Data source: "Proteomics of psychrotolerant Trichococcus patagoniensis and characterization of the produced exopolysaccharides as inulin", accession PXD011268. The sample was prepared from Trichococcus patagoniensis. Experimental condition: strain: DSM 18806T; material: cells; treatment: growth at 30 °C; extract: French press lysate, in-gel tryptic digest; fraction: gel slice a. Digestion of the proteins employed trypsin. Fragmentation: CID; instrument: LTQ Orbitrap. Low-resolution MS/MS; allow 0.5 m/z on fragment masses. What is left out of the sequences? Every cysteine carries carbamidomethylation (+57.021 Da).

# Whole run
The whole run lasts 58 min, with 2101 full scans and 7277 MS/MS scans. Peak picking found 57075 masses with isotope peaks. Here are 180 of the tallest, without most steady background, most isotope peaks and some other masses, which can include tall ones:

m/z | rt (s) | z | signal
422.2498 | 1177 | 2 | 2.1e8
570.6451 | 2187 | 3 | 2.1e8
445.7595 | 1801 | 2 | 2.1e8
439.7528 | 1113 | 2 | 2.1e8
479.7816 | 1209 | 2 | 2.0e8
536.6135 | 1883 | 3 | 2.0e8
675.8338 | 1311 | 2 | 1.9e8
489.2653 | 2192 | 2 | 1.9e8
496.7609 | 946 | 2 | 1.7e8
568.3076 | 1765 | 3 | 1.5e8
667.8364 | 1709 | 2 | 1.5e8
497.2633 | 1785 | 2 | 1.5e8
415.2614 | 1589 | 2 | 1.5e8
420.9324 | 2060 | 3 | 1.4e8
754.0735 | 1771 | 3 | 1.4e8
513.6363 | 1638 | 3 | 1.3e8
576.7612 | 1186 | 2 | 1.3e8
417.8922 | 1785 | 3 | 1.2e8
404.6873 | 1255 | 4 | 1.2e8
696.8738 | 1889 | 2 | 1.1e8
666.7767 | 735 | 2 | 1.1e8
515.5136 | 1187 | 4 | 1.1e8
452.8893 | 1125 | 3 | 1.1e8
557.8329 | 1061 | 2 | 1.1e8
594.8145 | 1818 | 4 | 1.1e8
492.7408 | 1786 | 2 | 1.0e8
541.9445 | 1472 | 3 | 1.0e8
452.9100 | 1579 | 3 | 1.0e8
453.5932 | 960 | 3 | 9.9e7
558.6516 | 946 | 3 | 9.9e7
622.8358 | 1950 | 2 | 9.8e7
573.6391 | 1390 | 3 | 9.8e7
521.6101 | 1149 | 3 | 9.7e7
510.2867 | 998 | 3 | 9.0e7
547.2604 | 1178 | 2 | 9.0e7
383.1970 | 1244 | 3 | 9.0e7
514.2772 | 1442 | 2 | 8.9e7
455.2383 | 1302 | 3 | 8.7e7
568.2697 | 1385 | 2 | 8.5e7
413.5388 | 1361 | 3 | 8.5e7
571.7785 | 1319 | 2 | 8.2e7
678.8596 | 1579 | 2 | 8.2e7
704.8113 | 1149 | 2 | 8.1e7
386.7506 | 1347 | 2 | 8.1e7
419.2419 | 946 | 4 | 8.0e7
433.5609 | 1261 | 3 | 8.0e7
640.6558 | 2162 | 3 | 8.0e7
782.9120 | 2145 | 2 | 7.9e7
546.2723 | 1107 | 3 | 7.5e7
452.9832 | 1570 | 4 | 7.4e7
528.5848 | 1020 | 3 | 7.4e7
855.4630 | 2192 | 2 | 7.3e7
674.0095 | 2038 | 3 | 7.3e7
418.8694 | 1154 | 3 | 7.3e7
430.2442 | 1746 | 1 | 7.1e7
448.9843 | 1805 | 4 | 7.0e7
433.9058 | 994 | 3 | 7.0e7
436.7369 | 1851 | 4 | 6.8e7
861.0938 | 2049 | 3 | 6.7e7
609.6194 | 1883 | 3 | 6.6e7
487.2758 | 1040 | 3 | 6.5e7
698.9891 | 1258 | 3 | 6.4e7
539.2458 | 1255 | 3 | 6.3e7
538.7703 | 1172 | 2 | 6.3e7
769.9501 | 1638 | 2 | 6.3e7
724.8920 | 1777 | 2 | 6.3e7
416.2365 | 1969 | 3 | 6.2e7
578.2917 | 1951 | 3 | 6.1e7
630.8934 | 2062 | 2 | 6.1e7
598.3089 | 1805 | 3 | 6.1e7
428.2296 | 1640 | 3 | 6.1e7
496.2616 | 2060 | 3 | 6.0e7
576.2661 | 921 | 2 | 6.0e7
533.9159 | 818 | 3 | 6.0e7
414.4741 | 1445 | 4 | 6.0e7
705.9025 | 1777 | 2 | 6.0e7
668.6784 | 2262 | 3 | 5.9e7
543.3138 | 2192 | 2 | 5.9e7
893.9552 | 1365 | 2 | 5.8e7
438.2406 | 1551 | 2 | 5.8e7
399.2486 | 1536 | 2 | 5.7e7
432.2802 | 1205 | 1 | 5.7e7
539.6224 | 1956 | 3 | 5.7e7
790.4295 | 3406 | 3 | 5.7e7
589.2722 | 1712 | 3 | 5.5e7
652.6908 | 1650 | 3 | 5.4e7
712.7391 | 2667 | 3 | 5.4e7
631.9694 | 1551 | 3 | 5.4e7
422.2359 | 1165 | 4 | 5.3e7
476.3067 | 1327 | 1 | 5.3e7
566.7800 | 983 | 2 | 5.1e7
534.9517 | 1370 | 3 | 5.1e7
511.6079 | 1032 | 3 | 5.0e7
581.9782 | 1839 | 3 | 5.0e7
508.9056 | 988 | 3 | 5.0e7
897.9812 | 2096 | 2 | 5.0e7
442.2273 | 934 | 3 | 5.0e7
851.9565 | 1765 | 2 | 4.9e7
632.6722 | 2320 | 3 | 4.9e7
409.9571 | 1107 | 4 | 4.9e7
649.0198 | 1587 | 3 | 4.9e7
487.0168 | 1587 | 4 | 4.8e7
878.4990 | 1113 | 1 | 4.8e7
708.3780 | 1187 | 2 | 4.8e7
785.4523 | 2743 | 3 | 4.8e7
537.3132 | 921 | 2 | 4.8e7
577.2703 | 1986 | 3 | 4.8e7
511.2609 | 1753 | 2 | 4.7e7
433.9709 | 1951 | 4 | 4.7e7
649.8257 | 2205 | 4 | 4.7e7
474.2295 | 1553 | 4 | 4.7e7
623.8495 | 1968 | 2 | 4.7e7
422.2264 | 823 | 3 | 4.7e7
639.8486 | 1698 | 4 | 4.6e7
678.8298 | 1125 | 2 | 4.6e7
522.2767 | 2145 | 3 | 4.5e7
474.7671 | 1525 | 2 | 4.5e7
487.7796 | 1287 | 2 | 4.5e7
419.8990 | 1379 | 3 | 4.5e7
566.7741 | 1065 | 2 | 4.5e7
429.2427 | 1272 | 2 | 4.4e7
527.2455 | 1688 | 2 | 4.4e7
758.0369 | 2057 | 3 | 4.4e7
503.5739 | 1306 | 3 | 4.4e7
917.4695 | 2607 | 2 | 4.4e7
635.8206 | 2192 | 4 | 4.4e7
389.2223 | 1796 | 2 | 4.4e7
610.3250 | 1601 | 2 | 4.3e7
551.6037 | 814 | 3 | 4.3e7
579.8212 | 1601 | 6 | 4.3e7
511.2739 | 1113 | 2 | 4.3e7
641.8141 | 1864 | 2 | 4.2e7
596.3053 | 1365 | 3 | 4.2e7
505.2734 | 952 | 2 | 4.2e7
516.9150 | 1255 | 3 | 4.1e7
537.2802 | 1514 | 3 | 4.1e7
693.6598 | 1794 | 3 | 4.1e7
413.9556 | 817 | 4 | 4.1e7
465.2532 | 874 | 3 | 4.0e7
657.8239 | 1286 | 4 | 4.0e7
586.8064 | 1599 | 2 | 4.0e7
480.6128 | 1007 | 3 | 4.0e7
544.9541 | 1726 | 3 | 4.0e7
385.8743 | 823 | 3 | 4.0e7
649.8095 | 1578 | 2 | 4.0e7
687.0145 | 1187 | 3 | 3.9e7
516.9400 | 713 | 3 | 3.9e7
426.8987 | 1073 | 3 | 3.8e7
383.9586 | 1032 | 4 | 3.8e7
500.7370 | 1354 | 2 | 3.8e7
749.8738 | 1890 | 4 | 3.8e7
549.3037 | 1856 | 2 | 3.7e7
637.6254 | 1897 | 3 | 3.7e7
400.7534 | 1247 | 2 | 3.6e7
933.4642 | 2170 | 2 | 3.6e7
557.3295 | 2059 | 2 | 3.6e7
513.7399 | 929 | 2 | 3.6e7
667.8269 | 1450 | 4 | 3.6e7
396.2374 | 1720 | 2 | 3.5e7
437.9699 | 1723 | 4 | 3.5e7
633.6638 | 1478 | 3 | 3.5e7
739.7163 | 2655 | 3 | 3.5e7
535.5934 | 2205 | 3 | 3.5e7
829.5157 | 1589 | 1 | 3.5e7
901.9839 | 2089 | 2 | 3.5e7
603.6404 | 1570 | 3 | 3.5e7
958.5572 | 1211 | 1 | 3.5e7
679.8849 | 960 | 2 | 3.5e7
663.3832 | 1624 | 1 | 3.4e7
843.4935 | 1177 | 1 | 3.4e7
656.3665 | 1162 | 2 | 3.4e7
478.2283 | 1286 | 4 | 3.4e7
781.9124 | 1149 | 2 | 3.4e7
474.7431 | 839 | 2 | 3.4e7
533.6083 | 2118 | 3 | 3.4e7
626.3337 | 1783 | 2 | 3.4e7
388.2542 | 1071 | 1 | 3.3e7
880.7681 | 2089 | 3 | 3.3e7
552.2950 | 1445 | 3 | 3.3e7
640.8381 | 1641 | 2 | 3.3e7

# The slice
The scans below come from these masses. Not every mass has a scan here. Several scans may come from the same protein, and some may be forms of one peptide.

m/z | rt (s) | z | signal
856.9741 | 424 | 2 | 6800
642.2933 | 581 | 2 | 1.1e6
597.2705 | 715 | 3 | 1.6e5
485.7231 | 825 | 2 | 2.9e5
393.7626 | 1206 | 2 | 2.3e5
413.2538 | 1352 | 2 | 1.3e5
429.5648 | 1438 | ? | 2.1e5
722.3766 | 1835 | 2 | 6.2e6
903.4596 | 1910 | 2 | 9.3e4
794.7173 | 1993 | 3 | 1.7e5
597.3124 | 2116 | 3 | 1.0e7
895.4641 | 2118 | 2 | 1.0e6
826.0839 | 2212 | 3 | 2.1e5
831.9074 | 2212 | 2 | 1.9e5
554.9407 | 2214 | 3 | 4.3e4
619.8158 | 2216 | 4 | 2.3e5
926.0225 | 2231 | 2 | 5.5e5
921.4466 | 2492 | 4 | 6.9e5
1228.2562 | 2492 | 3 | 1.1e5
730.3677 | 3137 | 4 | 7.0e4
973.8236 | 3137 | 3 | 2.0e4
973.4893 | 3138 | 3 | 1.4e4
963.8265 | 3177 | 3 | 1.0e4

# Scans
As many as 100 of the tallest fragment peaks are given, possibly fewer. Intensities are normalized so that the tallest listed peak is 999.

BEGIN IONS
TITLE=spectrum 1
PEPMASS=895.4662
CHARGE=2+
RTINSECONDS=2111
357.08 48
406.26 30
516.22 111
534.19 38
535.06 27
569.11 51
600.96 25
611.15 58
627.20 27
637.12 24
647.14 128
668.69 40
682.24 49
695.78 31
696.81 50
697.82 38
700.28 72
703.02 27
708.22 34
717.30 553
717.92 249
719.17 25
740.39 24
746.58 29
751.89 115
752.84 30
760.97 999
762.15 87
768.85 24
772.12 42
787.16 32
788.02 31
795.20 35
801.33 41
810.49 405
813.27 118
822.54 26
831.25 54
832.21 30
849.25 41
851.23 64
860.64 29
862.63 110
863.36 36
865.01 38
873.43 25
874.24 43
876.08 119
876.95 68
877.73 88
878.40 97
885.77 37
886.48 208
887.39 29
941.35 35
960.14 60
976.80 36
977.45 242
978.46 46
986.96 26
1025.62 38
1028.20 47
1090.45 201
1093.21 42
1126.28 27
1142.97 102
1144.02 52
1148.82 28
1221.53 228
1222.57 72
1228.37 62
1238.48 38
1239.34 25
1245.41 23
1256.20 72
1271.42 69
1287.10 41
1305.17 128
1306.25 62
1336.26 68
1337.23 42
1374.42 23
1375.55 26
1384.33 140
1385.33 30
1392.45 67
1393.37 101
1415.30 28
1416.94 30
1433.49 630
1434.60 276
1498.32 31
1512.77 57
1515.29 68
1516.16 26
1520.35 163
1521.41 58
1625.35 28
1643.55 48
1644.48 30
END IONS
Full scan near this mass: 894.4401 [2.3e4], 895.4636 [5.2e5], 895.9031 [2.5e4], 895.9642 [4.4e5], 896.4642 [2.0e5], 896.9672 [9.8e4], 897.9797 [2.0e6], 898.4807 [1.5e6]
Candidates, best first:
* GLVSPDMLTNDIQMKK, high
From: Trigger factor (tig, A0A2T5ILQ5)
Identified fragments: b4 = 357.08, y4-H2O = 516.22, y4 = 534.19, b6 = 569.11, y5 = 647.14, b7 = 700.28, y12++ = 717.30, y13-H2O++ = 751.89, y13++ = 760.97, b8-H2O = 795.20, y14++ = 810.49, b8 = 813.27, y7 = 876.08, y7 13C = 876.95, prec-H2O++ = 886.48, y8 = 977.45, y8 13C = 978.46, b10 = 1028.20, y9 = 1090.45, b11-NH3 = 1126.28, y10 = 1221.53, y10 13C = 1222.57, b12-H2O = 1238.48, b13 = 1384.33, b13 13C = 1385.33, y12 = 1433.49, y12 13C = 1434.60, y13 = 1520.35, y13 13C = 1521.41, b15 = 1643.55, b15 13C = 1644.48

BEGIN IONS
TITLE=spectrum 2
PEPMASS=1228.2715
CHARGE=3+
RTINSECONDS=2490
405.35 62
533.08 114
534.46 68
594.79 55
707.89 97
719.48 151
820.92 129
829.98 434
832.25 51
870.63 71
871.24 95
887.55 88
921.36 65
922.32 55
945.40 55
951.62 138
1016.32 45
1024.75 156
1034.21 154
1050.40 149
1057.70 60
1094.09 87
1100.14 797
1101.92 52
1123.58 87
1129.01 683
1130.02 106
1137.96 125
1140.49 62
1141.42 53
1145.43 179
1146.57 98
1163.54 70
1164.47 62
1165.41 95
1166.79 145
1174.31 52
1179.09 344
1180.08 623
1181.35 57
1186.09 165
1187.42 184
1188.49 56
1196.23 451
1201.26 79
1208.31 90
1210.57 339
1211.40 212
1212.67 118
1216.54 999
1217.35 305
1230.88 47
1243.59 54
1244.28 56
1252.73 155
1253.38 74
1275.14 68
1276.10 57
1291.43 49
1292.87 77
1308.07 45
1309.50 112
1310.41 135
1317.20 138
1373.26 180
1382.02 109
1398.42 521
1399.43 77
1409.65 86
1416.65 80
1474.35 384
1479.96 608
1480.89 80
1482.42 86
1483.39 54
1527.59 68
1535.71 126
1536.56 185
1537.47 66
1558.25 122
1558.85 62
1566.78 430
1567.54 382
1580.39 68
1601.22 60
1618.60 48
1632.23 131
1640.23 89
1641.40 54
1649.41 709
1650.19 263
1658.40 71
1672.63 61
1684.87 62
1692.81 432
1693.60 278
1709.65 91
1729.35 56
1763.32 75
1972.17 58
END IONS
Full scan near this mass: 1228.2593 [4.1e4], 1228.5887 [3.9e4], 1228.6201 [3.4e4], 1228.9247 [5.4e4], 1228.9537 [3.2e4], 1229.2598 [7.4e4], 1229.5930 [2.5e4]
Candidates, best first:
* QGISPELYYQITGTTEKDLHVQMESDADERTK, fairly high
From: Trigger factor (tig, A0A2T5ILQ5)
Identified fragments: y4 = 533.08, y6 = 719.48, y14++ = 829.98, y15++ = 887.55, y8 = 921.36, y16++ = 951.62, y17++ = 1016.32, y26+++ = 1024.75, y9 = 1050.40, b29+++ or y28-H2O+++ = 1094.09, y28+++ = 1100.14, y29+++ or b20-H2O++ = 1129.01, b20++ = 1137.96, y20++ = 1145.43, y10-H2O = 1163.54, y30+++ = 1166.79, y10 = 1181.35, y21++ = 1196.23, y22++ = 1252.73, y11 = 1309.50, b24++ = 1382.02, y24++ = 1398.42, b25-NH3++ or b25-H2O++ = 1416.65, y25++ = 1479.96, y26++ = 1536.56, b28-H2O++ = 1566.78, b29++ or y28-H2O++ = 1640.23, y28++ = 1649.41, y29++ = 1692.81, b30-H2O++ or b30-NH3++ = 1709.65

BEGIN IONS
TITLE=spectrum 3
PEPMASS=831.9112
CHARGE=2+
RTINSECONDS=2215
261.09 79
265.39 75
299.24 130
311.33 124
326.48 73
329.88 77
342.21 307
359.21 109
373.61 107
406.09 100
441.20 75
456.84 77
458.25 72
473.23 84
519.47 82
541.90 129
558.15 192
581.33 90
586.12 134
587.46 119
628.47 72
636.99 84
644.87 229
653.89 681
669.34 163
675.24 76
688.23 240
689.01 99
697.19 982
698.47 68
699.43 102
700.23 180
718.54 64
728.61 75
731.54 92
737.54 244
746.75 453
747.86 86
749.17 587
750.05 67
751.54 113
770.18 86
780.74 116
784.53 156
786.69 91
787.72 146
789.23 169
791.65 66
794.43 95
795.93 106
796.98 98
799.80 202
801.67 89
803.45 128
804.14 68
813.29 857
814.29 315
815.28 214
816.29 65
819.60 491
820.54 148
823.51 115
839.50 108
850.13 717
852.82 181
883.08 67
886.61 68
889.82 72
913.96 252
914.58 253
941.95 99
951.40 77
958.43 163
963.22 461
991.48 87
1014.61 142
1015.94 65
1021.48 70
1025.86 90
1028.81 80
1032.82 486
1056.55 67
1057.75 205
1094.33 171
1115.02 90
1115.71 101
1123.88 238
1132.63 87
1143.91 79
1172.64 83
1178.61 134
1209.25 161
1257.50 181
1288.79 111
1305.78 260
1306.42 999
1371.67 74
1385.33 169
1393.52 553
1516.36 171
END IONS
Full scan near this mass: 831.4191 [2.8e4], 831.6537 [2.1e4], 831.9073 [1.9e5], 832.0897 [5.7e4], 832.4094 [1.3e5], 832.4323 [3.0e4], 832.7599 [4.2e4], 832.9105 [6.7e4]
Against scan 1, this peptide measures about 127.11 Da lighter. The peaks in common include scan 1's b7 and b8. Moved by the same mass: scan 1's b13 to 1257.50 (b12 here), b15 to 1516.36 (b14 here), y7 to 749.17 (y6 here), y8 to 850.13 (y7 here), y9 to 963.22 (y8 here).
Candidates, best first:
* GLVSPDMLTN(+0.98)DIQMK, fairly high
From: Trigger factor (tig, A0A2T5ILQ5)
Identified fragments: y2-NH3 = 261.09, y3 = 406.09, y11++ = 653.89, y12++ = 697.19, b7 = 700.23, y13++ = 746.75, y6 = 749.17, y6 13C = 750.05, y14++ = 803.45, b8 = 813.29, b8 13C = 814.29, y7 = 850.13, y8 = 963.22, y9 = 1094.33, y10 = 1209.25, b12 = 1257.50, y11 = 1306.42, b13 = 1385.33, y12 = 1393.52, b14 = 1516.36

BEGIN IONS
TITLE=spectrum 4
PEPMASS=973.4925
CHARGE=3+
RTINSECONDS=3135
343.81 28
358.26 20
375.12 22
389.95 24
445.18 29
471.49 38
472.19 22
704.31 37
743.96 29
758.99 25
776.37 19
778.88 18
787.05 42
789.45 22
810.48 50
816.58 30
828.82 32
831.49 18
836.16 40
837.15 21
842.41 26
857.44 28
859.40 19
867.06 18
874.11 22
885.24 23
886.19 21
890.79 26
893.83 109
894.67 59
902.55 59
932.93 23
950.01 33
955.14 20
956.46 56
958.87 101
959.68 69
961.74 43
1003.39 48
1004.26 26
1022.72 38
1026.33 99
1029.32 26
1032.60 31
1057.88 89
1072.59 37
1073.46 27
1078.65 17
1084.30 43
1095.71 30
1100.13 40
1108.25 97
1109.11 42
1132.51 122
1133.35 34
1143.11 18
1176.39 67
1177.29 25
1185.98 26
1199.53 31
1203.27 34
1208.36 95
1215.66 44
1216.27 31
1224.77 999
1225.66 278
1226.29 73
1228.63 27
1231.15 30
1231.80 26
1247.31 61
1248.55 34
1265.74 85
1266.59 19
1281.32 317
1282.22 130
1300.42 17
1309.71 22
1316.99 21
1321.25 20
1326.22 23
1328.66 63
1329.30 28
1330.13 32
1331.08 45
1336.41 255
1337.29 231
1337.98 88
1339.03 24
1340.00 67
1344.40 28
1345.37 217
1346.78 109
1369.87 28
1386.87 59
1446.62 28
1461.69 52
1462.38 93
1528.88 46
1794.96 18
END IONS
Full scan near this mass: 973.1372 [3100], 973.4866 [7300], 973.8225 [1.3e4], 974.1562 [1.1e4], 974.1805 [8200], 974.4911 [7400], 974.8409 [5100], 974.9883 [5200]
Candidates, best first:
* TKQLPALDDEFAKDVDEEVASLDELK, high
From: Trigger factor (tig, A0A2T5ILQ5)
Identified fragments: b3 = 358.26, y6 = 704.31, y8-NH3 = 857.44, b16++ = 893.83, b17++ = 958.87, y9 = 1003.39, y9 13C = 1004.26, y18++ = 1026.33, b19++ = 1072.59, b20++ = 1108.25, y10 = 1132.51, y10 13C = 1133.35, b22++ = 1208.36, y22++ = 1224.77, b23++ = 1265.74, y23++ = 1281.32, y12-H2O = 1328.66, b24++ = 1330.13, y24-H2O++ = 1336.41, y24++ = 1345.37, y12 = 1346.78, b25++ = 1386.87, y13 = 1461.69

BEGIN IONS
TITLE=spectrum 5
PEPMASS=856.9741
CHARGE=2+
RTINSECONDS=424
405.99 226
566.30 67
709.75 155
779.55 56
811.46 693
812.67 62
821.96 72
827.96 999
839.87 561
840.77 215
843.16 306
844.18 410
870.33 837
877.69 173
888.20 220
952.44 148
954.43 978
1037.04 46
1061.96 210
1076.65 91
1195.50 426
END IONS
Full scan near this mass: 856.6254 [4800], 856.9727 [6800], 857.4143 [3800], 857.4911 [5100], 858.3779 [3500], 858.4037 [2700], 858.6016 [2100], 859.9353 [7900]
Candidates, best first: none found

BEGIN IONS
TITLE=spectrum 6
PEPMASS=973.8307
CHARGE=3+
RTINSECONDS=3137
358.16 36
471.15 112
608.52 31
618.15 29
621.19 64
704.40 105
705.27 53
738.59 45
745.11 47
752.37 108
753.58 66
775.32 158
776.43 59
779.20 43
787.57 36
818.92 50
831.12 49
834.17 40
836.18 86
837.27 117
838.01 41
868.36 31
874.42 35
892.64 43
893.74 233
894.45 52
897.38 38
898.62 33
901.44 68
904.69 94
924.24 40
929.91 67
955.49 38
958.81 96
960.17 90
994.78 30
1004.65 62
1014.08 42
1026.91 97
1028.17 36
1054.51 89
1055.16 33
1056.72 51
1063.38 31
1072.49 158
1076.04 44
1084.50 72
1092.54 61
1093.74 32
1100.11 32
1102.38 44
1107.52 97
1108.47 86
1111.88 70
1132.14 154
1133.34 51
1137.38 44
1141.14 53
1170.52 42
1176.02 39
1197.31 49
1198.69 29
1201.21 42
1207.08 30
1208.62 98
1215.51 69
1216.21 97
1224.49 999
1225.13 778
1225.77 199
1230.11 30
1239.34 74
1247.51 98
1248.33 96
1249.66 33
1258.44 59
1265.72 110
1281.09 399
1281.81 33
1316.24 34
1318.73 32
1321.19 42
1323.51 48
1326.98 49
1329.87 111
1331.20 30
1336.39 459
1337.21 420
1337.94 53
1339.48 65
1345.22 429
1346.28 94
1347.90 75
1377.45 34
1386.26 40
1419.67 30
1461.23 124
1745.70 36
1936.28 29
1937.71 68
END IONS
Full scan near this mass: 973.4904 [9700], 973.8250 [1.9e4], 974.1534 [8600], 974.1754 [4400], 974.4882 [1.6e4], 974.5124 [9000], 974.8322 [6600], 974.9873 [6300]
Candidates, best first:
* TKQLPALDDEFAKDVDEEVASLDELK at M+1, high
From: Trigger factor (tig, A0A2T5ILQ5)
Identified fragments: b3 = 358.16, b4 = 471.15, y6 = 704.40, y6 13C = 705.27, b7 = 752.37, y7 = 775.32, y7 13C = 776.43, y15++ = 831.12, b15++ = 836.18, y8 = 874.42, b16++ = 893.74, y16++ = 904.69, b17++ = 958.81, y17-H2O++ = 960.17, y18++ = 1026.91, b19++ = 1072.49, y21++ = 1176.02, y22++ = 1224.49, y11 = 1247.51, y11 13C = 1248.33, b11 = 1258.44, b23++ = 1265.72, y23++ = 1281.09, b24++ or b12 = 1329.87, y24++ = 1345.22

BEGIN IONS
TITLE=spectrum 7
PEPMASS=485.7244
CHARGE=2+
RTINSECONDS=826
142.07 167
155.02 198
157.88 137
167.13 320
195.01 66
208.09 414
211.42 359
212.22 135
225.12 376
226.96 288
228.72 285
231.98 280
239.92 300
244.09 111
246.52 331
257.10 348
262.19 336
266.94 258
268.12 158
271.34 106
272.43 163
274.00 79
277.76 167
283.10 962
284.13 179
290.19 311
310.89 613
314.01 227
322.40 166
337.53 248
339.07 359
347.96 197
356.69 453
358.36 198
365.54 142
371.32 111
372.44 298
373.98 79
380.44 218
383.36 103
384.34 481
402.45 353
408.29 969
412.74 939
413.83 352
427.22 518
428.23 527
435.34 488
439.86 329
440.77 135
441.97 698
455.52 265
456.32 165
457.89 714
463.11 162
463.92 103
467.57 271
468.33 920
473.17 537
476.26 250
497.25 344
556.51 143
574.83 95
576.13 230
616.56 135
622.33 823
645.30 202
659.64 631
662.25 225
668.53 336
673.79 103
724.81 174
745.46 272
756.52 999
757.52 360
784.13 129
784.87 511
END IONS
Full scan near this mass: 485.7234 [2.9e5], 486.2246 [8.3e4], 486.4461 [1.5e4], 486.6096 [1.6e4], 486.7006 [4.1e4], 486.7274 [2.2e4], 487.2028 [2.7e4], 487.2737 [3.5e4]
Candidates, best first: no peptide assigned

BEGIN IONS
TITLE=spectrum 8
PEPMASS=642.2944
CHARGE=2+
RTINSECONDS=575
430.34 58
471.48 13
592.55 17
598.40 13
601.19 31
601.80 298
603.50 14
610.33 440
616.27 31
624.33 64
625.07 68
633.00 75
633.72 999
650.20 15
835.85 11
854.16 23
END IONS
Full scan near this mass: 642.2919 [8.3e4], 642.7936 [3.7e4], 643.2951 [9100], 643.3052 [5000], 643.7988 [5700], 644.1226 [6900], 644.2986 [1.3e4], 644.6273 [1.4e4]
Candidates, best first:
* QYNM(+15.99)DADRVR, low
From: Trigger factor (tig, A0A2T5ILQ5), if the peptide is right
Identified fragments: y3 = 430.34, y5 = 616.27, b5-H2O = 650.20, b7 = 854.16

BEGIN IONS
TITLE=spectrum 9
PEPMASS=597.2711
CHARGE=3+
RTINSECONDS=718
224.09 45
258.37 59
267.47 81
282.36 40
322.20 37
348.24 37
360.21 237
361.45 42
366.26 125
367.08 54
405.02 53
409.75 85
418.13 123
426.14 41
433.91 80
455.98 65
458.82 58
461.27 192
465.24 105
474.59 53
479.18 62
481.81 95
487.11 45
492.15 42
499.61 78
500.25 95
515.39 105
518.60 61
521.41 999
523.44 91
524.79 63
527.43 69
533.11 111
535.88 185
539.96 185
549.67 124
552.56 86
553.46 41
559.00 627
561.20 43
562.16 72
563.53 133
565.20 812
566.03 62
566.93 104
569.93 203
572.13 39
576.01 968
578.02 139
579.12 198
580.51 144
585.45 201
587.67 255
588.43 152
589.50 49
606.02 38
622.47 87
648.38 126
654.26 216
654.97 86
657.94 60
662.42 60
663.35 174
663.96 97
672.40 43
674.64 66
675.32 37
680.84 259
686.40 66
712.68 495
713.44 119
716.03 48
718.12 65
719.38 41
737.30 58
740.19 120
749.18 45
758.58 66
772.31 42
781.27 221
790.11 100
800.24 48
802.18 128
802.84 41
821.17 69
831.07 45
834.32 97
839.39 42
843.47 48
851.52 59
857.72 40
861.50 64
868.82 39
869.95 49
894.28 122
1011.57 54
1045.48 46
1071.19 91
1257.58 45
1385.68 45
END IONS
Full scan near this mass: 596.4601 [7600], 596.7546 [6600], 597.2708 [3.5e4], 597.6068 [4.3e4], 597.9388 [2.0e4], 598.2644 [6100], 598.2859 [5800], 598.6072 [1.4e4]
Candidates, best first:
* DLHVQM(+15.99)ESDADERTK, high
From: Trigger factor (tig, A0A2T5ILQ5)
Identified fragments: y4++ = 267.47, b3-H2O = 348.24, y6++ = 360.21, b3 = 366.26, y7++ = 418.13, y8++ = 461.27, b4 = 465.24, y13+++ = 521.41, y4 = 533.11, y14+++ = 559.00, y5 = 648.38, y11++ = 663.35, y12++ = 712.68, y6 = 719.38, b6 = 740.19, y13++ = 781.27, y7 = 834.32, b11 = 1257.58

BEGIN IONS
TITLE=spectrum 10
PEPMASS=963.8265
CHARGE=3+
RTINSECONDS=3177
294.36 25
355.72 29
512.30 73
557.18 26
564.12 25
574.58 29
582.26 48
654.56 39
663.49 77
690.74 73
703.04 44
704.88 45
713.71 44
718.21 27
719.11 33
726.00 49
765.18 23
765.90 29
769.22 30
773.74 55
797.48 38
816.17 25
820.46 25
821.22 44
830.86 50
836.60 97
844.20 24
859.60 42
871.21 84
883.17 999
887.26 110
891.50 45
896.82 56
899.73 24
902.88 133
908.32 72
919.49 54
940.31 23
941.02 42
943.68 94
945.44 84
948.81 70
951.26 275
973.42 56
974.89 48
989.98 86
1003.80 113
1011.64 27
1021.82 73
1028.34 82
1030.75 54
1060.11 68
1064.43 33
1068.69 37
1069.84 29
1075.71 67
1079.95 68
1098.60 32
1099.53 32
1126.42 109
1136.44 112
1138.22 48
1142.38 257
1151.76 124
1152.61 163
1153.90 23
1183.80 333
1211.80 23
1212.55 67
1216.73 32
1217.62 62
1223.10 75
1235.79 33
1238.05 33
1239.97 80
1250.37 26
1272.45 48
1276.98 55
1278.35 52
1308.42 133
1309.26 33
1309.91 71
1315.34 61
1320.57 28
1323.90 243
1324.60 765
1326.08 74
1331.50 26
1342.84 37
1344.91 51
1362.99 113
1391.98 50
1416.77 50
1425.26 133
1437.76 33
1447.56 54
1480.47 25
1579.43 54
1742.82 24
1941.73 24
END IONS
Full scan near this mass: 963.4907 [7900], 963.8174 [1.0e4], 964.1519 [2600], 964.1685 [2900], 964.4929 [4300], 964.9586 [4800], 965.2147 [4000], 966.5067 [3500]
Candidates, best first:
* QLPALDDEFAKDVDEEVASLDELKAK at M+1, fairly high
* Q(+0.98)LPALDDEFAKDVDEEVASLDELKAK, very low
Deamidation and a 13C precursor both add about 1 Da.
From: Trigger factor (tig, A0A2T5ILQ5)
Identified fragments for the first candidate: y15++ = 830.86, y24+++ = 883.17, y18++ = 1003.80, b19-H2O++ or b19-NH3++ = 1028.34, y19++ = 1068.69, y20++ = 1126.42, b21-H2O++ or b21-NH3++ = 1142.38, y21++ = 1183.80, y22++ = 1239.97, y24++ = 1324.60

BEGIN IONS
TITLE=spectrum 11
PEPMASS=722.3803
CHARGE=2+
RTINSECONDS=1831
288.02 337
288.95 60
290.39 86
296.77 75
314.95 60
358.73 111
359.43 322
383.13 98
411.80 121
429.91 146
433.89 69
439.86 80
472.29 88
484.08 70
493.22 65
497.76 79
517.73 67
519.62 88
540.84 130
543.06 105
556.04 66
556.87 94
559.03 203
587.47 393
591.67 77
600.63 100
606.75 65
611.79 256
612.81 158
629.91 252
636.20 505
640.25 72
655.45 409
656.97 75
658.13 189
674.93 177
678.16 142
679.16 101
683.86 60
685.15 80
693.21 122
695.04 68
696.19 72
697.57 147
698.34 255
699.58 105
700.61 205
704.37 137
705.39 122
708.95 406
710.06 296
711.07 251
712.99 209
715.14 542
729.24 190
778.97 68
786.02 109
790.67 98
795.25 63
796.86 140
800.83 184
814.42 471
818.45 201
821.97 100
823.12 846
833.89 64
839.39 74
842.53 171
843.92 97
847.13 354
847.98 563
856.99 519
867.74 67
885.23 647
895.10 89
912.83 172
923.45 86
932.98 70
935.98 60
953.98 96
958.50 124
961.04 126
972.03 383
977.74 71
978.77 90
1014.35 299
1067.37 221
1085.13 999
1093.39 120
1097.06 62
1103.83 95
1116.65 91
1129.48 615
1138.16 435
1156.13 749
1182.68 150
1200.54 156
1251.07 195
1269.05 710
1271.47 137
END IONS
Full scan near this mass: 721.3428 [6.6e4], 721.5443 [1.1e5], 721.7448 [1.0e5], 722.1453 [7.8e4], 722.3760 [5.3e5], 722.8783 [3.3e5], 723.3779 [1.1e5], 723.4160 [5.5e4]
Candidates, best first:
* TAAADEAVQDLALR, high
From: Trigger factor (tig, A0A2T5ILQ5)
Identified fragments: y2 = 288.02, b4-H2O = 296.77, b4 = 314.95, b5-H2O = 411.80, b5 = 429.91, y4 = 472.29, b6-H2O = 540.84, b6 = 559.03, y11++ = 600.63, b7 = 629.91, y12++ = 636.20, prec-H2O++ = 712.99, y6 = 715.14, b8 = 729.24, y7 = 814.42, b9 = 856.99, y8 = 885.23, b10 = 972.03, y9 = 1014.35, b11-H2O = 1067.37, b11 = 1085.13, y10 = 1129.48, b12 = 1156.13, y11 = 1200.54, y12 = 1271.47

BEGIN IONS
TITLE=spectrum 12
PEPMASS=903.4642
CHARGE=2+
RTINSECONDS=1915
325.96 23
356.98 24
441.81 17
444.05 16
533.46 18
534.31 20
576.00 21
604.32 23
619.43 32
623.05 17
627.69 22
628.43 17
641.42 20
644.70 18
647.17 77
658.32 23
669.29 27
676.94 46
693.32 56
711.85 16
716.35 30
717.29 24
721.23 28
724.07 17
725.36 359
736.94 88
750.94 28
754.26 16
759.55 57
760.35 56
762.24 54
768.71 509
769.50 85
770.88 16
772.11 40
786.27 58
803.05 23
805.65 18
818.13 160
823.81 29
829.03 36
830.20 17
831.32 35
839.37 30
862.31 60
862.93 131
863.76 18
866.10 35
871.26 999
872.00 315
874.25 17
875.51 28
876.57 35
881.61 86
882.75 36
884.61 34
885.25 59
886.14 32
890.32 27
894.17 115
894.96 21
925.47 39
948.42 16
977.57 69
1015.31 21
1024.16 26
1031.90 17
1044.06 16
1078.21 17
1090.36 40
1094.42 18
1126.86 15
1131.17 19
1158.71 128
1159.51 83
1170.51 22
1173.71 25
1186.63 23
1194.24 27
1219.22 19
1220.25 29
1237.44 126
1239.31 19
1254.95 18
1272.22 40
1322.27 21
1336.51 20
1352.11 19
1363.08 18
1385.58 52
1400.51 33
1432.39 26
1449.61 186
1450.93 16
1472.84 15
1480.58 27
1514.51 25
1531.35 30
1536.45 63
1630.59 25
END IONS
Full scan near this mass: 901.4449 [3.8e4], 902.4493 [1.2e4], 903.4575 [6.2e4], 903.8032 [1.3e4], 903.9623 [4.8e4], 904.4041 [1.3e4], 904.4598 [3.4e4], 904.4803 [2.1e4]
Against scan 1, the neutral mass is about 16.00 Da heavier. The peaks in common include scan 1's b4, y5 and y9. Moved by the same mass, divided by the ion's charge: scan 1's b13 to 1400.51, y10 to 1237.44, y12 to 1449.61, y12++ to 725.36, y13 to 1536.45.
Candidates, best first:
* GLVSPDM(+15.99)LTNDIQMKK, high
From: Trigger factor (tig, A0A2T5ILQ5)
Identified fragments: b4 = 356.98, y5 = 647.17, y12++ = 725.36, y6 = 762.24, y13++ = 768.71, y14++ = 818.13, prec-H2O++ = 894.17, y9 = 1090.36, y10 = 1237.44, b13 = 1400.51, y12 = 1449.61, b14-NH3 = 1514.51, y13 = 1536.45

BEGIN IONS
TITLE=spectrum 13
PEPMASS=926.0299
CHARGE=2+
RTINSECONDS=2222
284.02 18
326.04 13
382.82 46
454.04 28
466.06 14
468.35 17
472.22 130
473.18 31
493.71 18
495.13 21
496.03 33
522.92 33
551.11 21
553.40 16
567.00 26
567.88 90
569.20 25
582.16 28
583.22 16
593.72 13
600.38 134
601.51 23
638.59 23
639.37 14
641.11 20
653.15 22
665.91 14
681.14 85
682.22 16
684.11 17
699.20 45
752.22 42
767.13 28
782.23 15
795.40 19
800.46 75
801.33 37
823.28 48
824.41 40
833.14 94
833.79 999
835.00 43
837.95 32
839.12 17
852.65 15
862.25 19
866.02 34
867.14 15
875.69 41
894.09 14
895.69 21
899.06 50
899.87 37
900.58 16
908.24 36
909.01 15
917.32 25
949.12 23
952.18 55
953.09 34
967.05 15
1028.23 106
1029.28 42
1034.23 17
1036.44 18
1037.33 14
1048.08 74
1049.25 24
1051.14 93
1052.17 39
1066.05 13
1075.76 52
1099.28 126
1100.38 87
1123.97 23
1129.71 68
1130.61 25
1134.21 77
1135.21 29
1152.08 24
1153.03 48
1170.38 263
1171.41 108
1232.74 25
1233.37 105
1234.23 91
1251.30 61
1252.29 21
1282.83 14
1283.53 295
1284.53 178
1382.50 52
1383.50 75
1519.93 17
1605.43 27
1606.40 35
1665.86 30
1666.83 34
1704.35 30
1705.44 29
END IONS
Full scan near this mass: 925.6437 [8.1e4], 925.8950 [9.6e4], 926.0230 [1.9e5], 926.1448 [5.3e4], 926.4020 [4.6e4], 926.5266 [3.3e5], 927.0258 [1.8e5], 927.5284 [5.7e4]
Candidates, best first:
* GQPWVIAAEVTVKPEVK, high
From: Trigger factor (tig, A0A2T5ILQ5)
Identified fragments: y4-H2O = 454.04, y4 = 472.22, y4 13C = 473.18, b5-NH3 = 551.11, b5 = 567.88, y5-H2O = 582.16, y5 = 600.38, y5 13C = 601.51, a6 = 653.15, b6 = 681.14, y6 = 699.20, b7 = 752.22, b8 = 823.28, y15++ = 833.79, b9 = 952.18, b9 13C = 953.09, y9 = 1028.23, y9 13C = 1029.28, b10 = 1051.14, b10 13C = 1052.17, y10 = 1099.28, y10 13C = 1100.38, b11-H2O = 1134.21, y11 = 1170.38, y11 13C = 1171.41, b12-H2O = 1233.37, b12-H2O 13C = 1234.23, b12 = 1251.30, b12 13C = 1252.29, y12 = 1283.53, y12 13C = 1284.53, y13 = 1382.50, b15 = 1605.43, y15 = 1665.86, y15 13C = 1666.83

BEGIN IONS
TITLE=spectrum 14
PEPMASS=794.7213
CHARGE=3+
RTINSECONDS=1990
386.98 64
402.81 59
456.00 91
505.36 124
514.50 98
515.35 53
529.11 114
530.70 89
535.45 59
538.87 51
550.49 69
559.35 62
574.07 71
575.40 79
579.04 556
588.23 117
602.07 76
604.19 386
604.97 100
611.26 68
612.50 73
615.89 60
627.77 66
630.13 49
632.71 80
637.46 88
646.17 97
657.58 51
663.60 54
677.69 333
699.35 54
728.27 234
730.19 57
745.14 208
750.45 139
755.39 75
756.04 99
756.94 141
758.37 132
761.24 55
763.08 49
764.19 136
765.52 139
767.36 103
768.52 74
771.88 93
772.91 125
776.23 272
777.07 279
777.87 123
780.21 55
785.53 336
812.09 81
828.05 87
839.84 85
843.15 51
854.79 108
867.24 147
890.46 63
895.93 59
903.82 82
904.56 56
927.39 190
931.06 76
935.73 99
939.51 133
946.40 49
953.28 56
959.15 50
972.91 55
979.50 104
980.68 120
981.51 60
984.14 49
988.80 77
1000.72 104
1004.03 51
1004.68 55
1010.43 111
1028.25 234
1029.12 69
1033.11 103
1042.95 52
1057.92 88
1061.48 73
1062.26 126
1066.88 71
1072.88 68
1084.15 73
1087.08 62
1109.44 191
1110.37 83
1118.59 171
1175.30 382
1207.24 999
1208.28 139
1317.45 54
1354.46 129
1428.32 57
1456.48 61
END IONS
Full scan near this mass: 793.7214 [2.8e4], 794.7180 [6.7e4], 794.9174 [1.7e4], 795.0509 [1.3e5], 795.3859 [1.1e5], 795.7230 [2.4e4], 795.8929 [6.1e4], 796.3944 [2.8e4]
Candidates, best first:
* AGEEKDVVVTFPEDYQAEDLK, high
From: Trigger factor (tig, A0A2T5ILQ5)
Identified fragments: b4 = 386.98, b10++ = 514.50, b11-H2O++ = 579.04, b11++ = 588.23, y10++ = 604.19, b6 = 630.13, y11++ = 677.69, y12++ = 728.27, b8 = 828.05, b9 = 927.39, b10 = 1028.25, b10 13C = 1029.12, b20-H2O++ = 1109.44, b20++ or y19-H2O++ = 1118.59, b11 = 1175.30, y10 = 1207.24, y10 13C = 1208.28, y11 = 1354.46

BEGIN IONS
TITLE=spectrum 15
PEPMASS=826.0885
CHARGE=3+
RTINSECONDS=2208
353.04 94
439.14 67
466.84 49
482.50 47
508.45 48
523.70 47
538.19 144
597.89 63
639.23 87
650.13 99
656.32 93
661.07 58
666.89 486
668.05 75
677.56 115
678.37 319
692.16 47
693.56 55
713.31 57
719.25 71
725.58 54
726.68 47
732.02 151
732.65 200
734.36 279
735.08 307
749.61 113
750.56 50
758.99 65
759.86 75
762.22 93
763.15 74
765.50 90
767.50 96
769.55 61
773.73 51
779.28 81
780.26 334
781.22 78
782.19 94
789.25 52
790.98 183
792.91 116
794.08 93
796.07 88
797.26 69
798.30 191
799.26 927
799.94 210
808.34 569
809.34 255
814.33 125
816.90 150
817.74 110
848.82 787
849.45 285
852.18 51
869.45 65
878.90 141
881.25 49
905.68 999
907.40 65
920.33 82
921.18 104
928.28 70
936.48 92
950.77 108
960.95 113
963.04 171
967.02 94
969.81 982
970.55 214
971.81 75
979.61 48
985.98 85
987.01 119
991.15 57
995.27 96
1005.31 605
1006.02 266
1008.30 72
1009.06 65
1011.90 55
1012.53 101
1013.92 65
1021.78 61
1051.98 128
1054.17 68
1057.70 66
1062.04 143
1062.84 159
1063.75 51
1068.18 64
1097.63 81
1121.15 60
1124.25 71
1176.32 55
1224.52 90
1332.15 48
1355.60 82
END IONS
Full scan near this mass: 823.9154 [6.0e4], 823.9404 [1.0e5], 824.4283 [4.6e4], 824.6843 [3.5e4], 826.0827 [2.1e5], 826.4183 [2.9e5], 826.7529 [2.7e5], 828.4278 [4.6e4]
Candidates, best first:
* (-17.03)-QAVANAEIVELPHVMVHDEVHR, high
From: Trigger factor (tig, A0A2T5ILQ5)
Identified fragments: b4 = 353.04, b6 = 538.19, a7 = 639.23, b7-NH3 = 650.13, y11++ or b13++ = 678.37, y12++ = 735.08, b8-H2O or b21-H2O+++ = 762.22, y20+++ = 765.50, b8 = 780.26, b8 13C = 781.22, y13++ = 799.26, y14++ = 848.82, y15++ = 905.68, y16++ = 969.81, y17++ = 1005.31, b10 = 1008.30, y18++ = 1062.84, y11 or b13 = 1355.60

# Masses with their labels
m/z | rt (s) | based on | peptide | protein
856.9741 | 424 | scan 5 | unlabelled | -
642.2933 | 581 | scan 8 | QYNM(+15.99)DADRVR (uncertain) | tig, if the peptide is right
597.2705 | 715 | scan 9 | DLHVQM(+15.99)ESDADERTK | tig
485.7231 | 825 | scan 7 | unlabelled | -
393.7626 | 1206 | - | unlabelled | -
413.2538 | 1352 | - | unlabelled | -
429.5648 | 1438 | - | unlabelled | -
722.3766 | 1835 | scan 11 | TAAADEAVQDLALR | tig
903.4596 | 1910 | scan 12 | GLVSPDM(+15.99)LTNDIQMKK | tig
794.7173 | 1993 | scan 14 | AGEEKDVVVTFPEDYQAEDLK | tig
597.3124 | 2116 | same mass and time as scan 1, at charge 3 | GLVSPDMLTNDIQMKK | tig
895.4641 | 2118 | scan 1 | GLVSPDMLTNDIQMKK | tig
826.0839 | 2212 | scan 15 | (-17.03)-QAVANAEIVELPHVMVHDEVHR | tig
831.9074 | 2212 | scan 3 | GLVSPDMLTN(+0.98)DIQMK | tig
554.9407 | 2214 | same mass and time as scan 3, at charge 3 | GLVSPDMLTN(+0.98)DIQMK | tig
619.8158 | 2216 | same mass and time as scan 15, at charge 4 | (-17.03)-QAVANAEIVELPHVMVHDEVHR | tig
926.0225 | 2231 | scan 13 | GQPWVIAAEVTVKPEVK | tig
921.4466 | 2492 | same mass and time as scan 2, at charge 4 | QGISPELYYQITGTTEKDLHVQMESDADERTK | tig
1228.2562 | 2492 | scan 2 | QGISPELYYQITGTTEKDLHVQMESDADERTK | tig
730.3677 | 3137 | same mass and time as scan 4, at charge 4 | TKQLPALDDEFAKDVDEEVASLDELK | tig
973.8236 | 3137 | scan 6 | TKQLPALDDEFAKDVDEEVASLDELK at M+1 | tig
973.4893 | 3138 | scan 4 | TKQLPALDDEFAKDVDEEVASLDELK | tig
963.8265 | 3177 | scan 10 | QLPALDDEFAKDVDEEVASLDELKAK at M+1 | tig

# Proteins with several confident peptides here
- Scans 1, 2, 3, 4, 6, 9, 10, 11, 12, 13, 14 and 15: 10 peptides of Trigger factor (tig, A0A2T5ILQ5). These scans cover residues 101-117, 208-228, 243-270, 280-315, 327-358 and 399-414 of its 426 residues. Scan 8 may belong here too.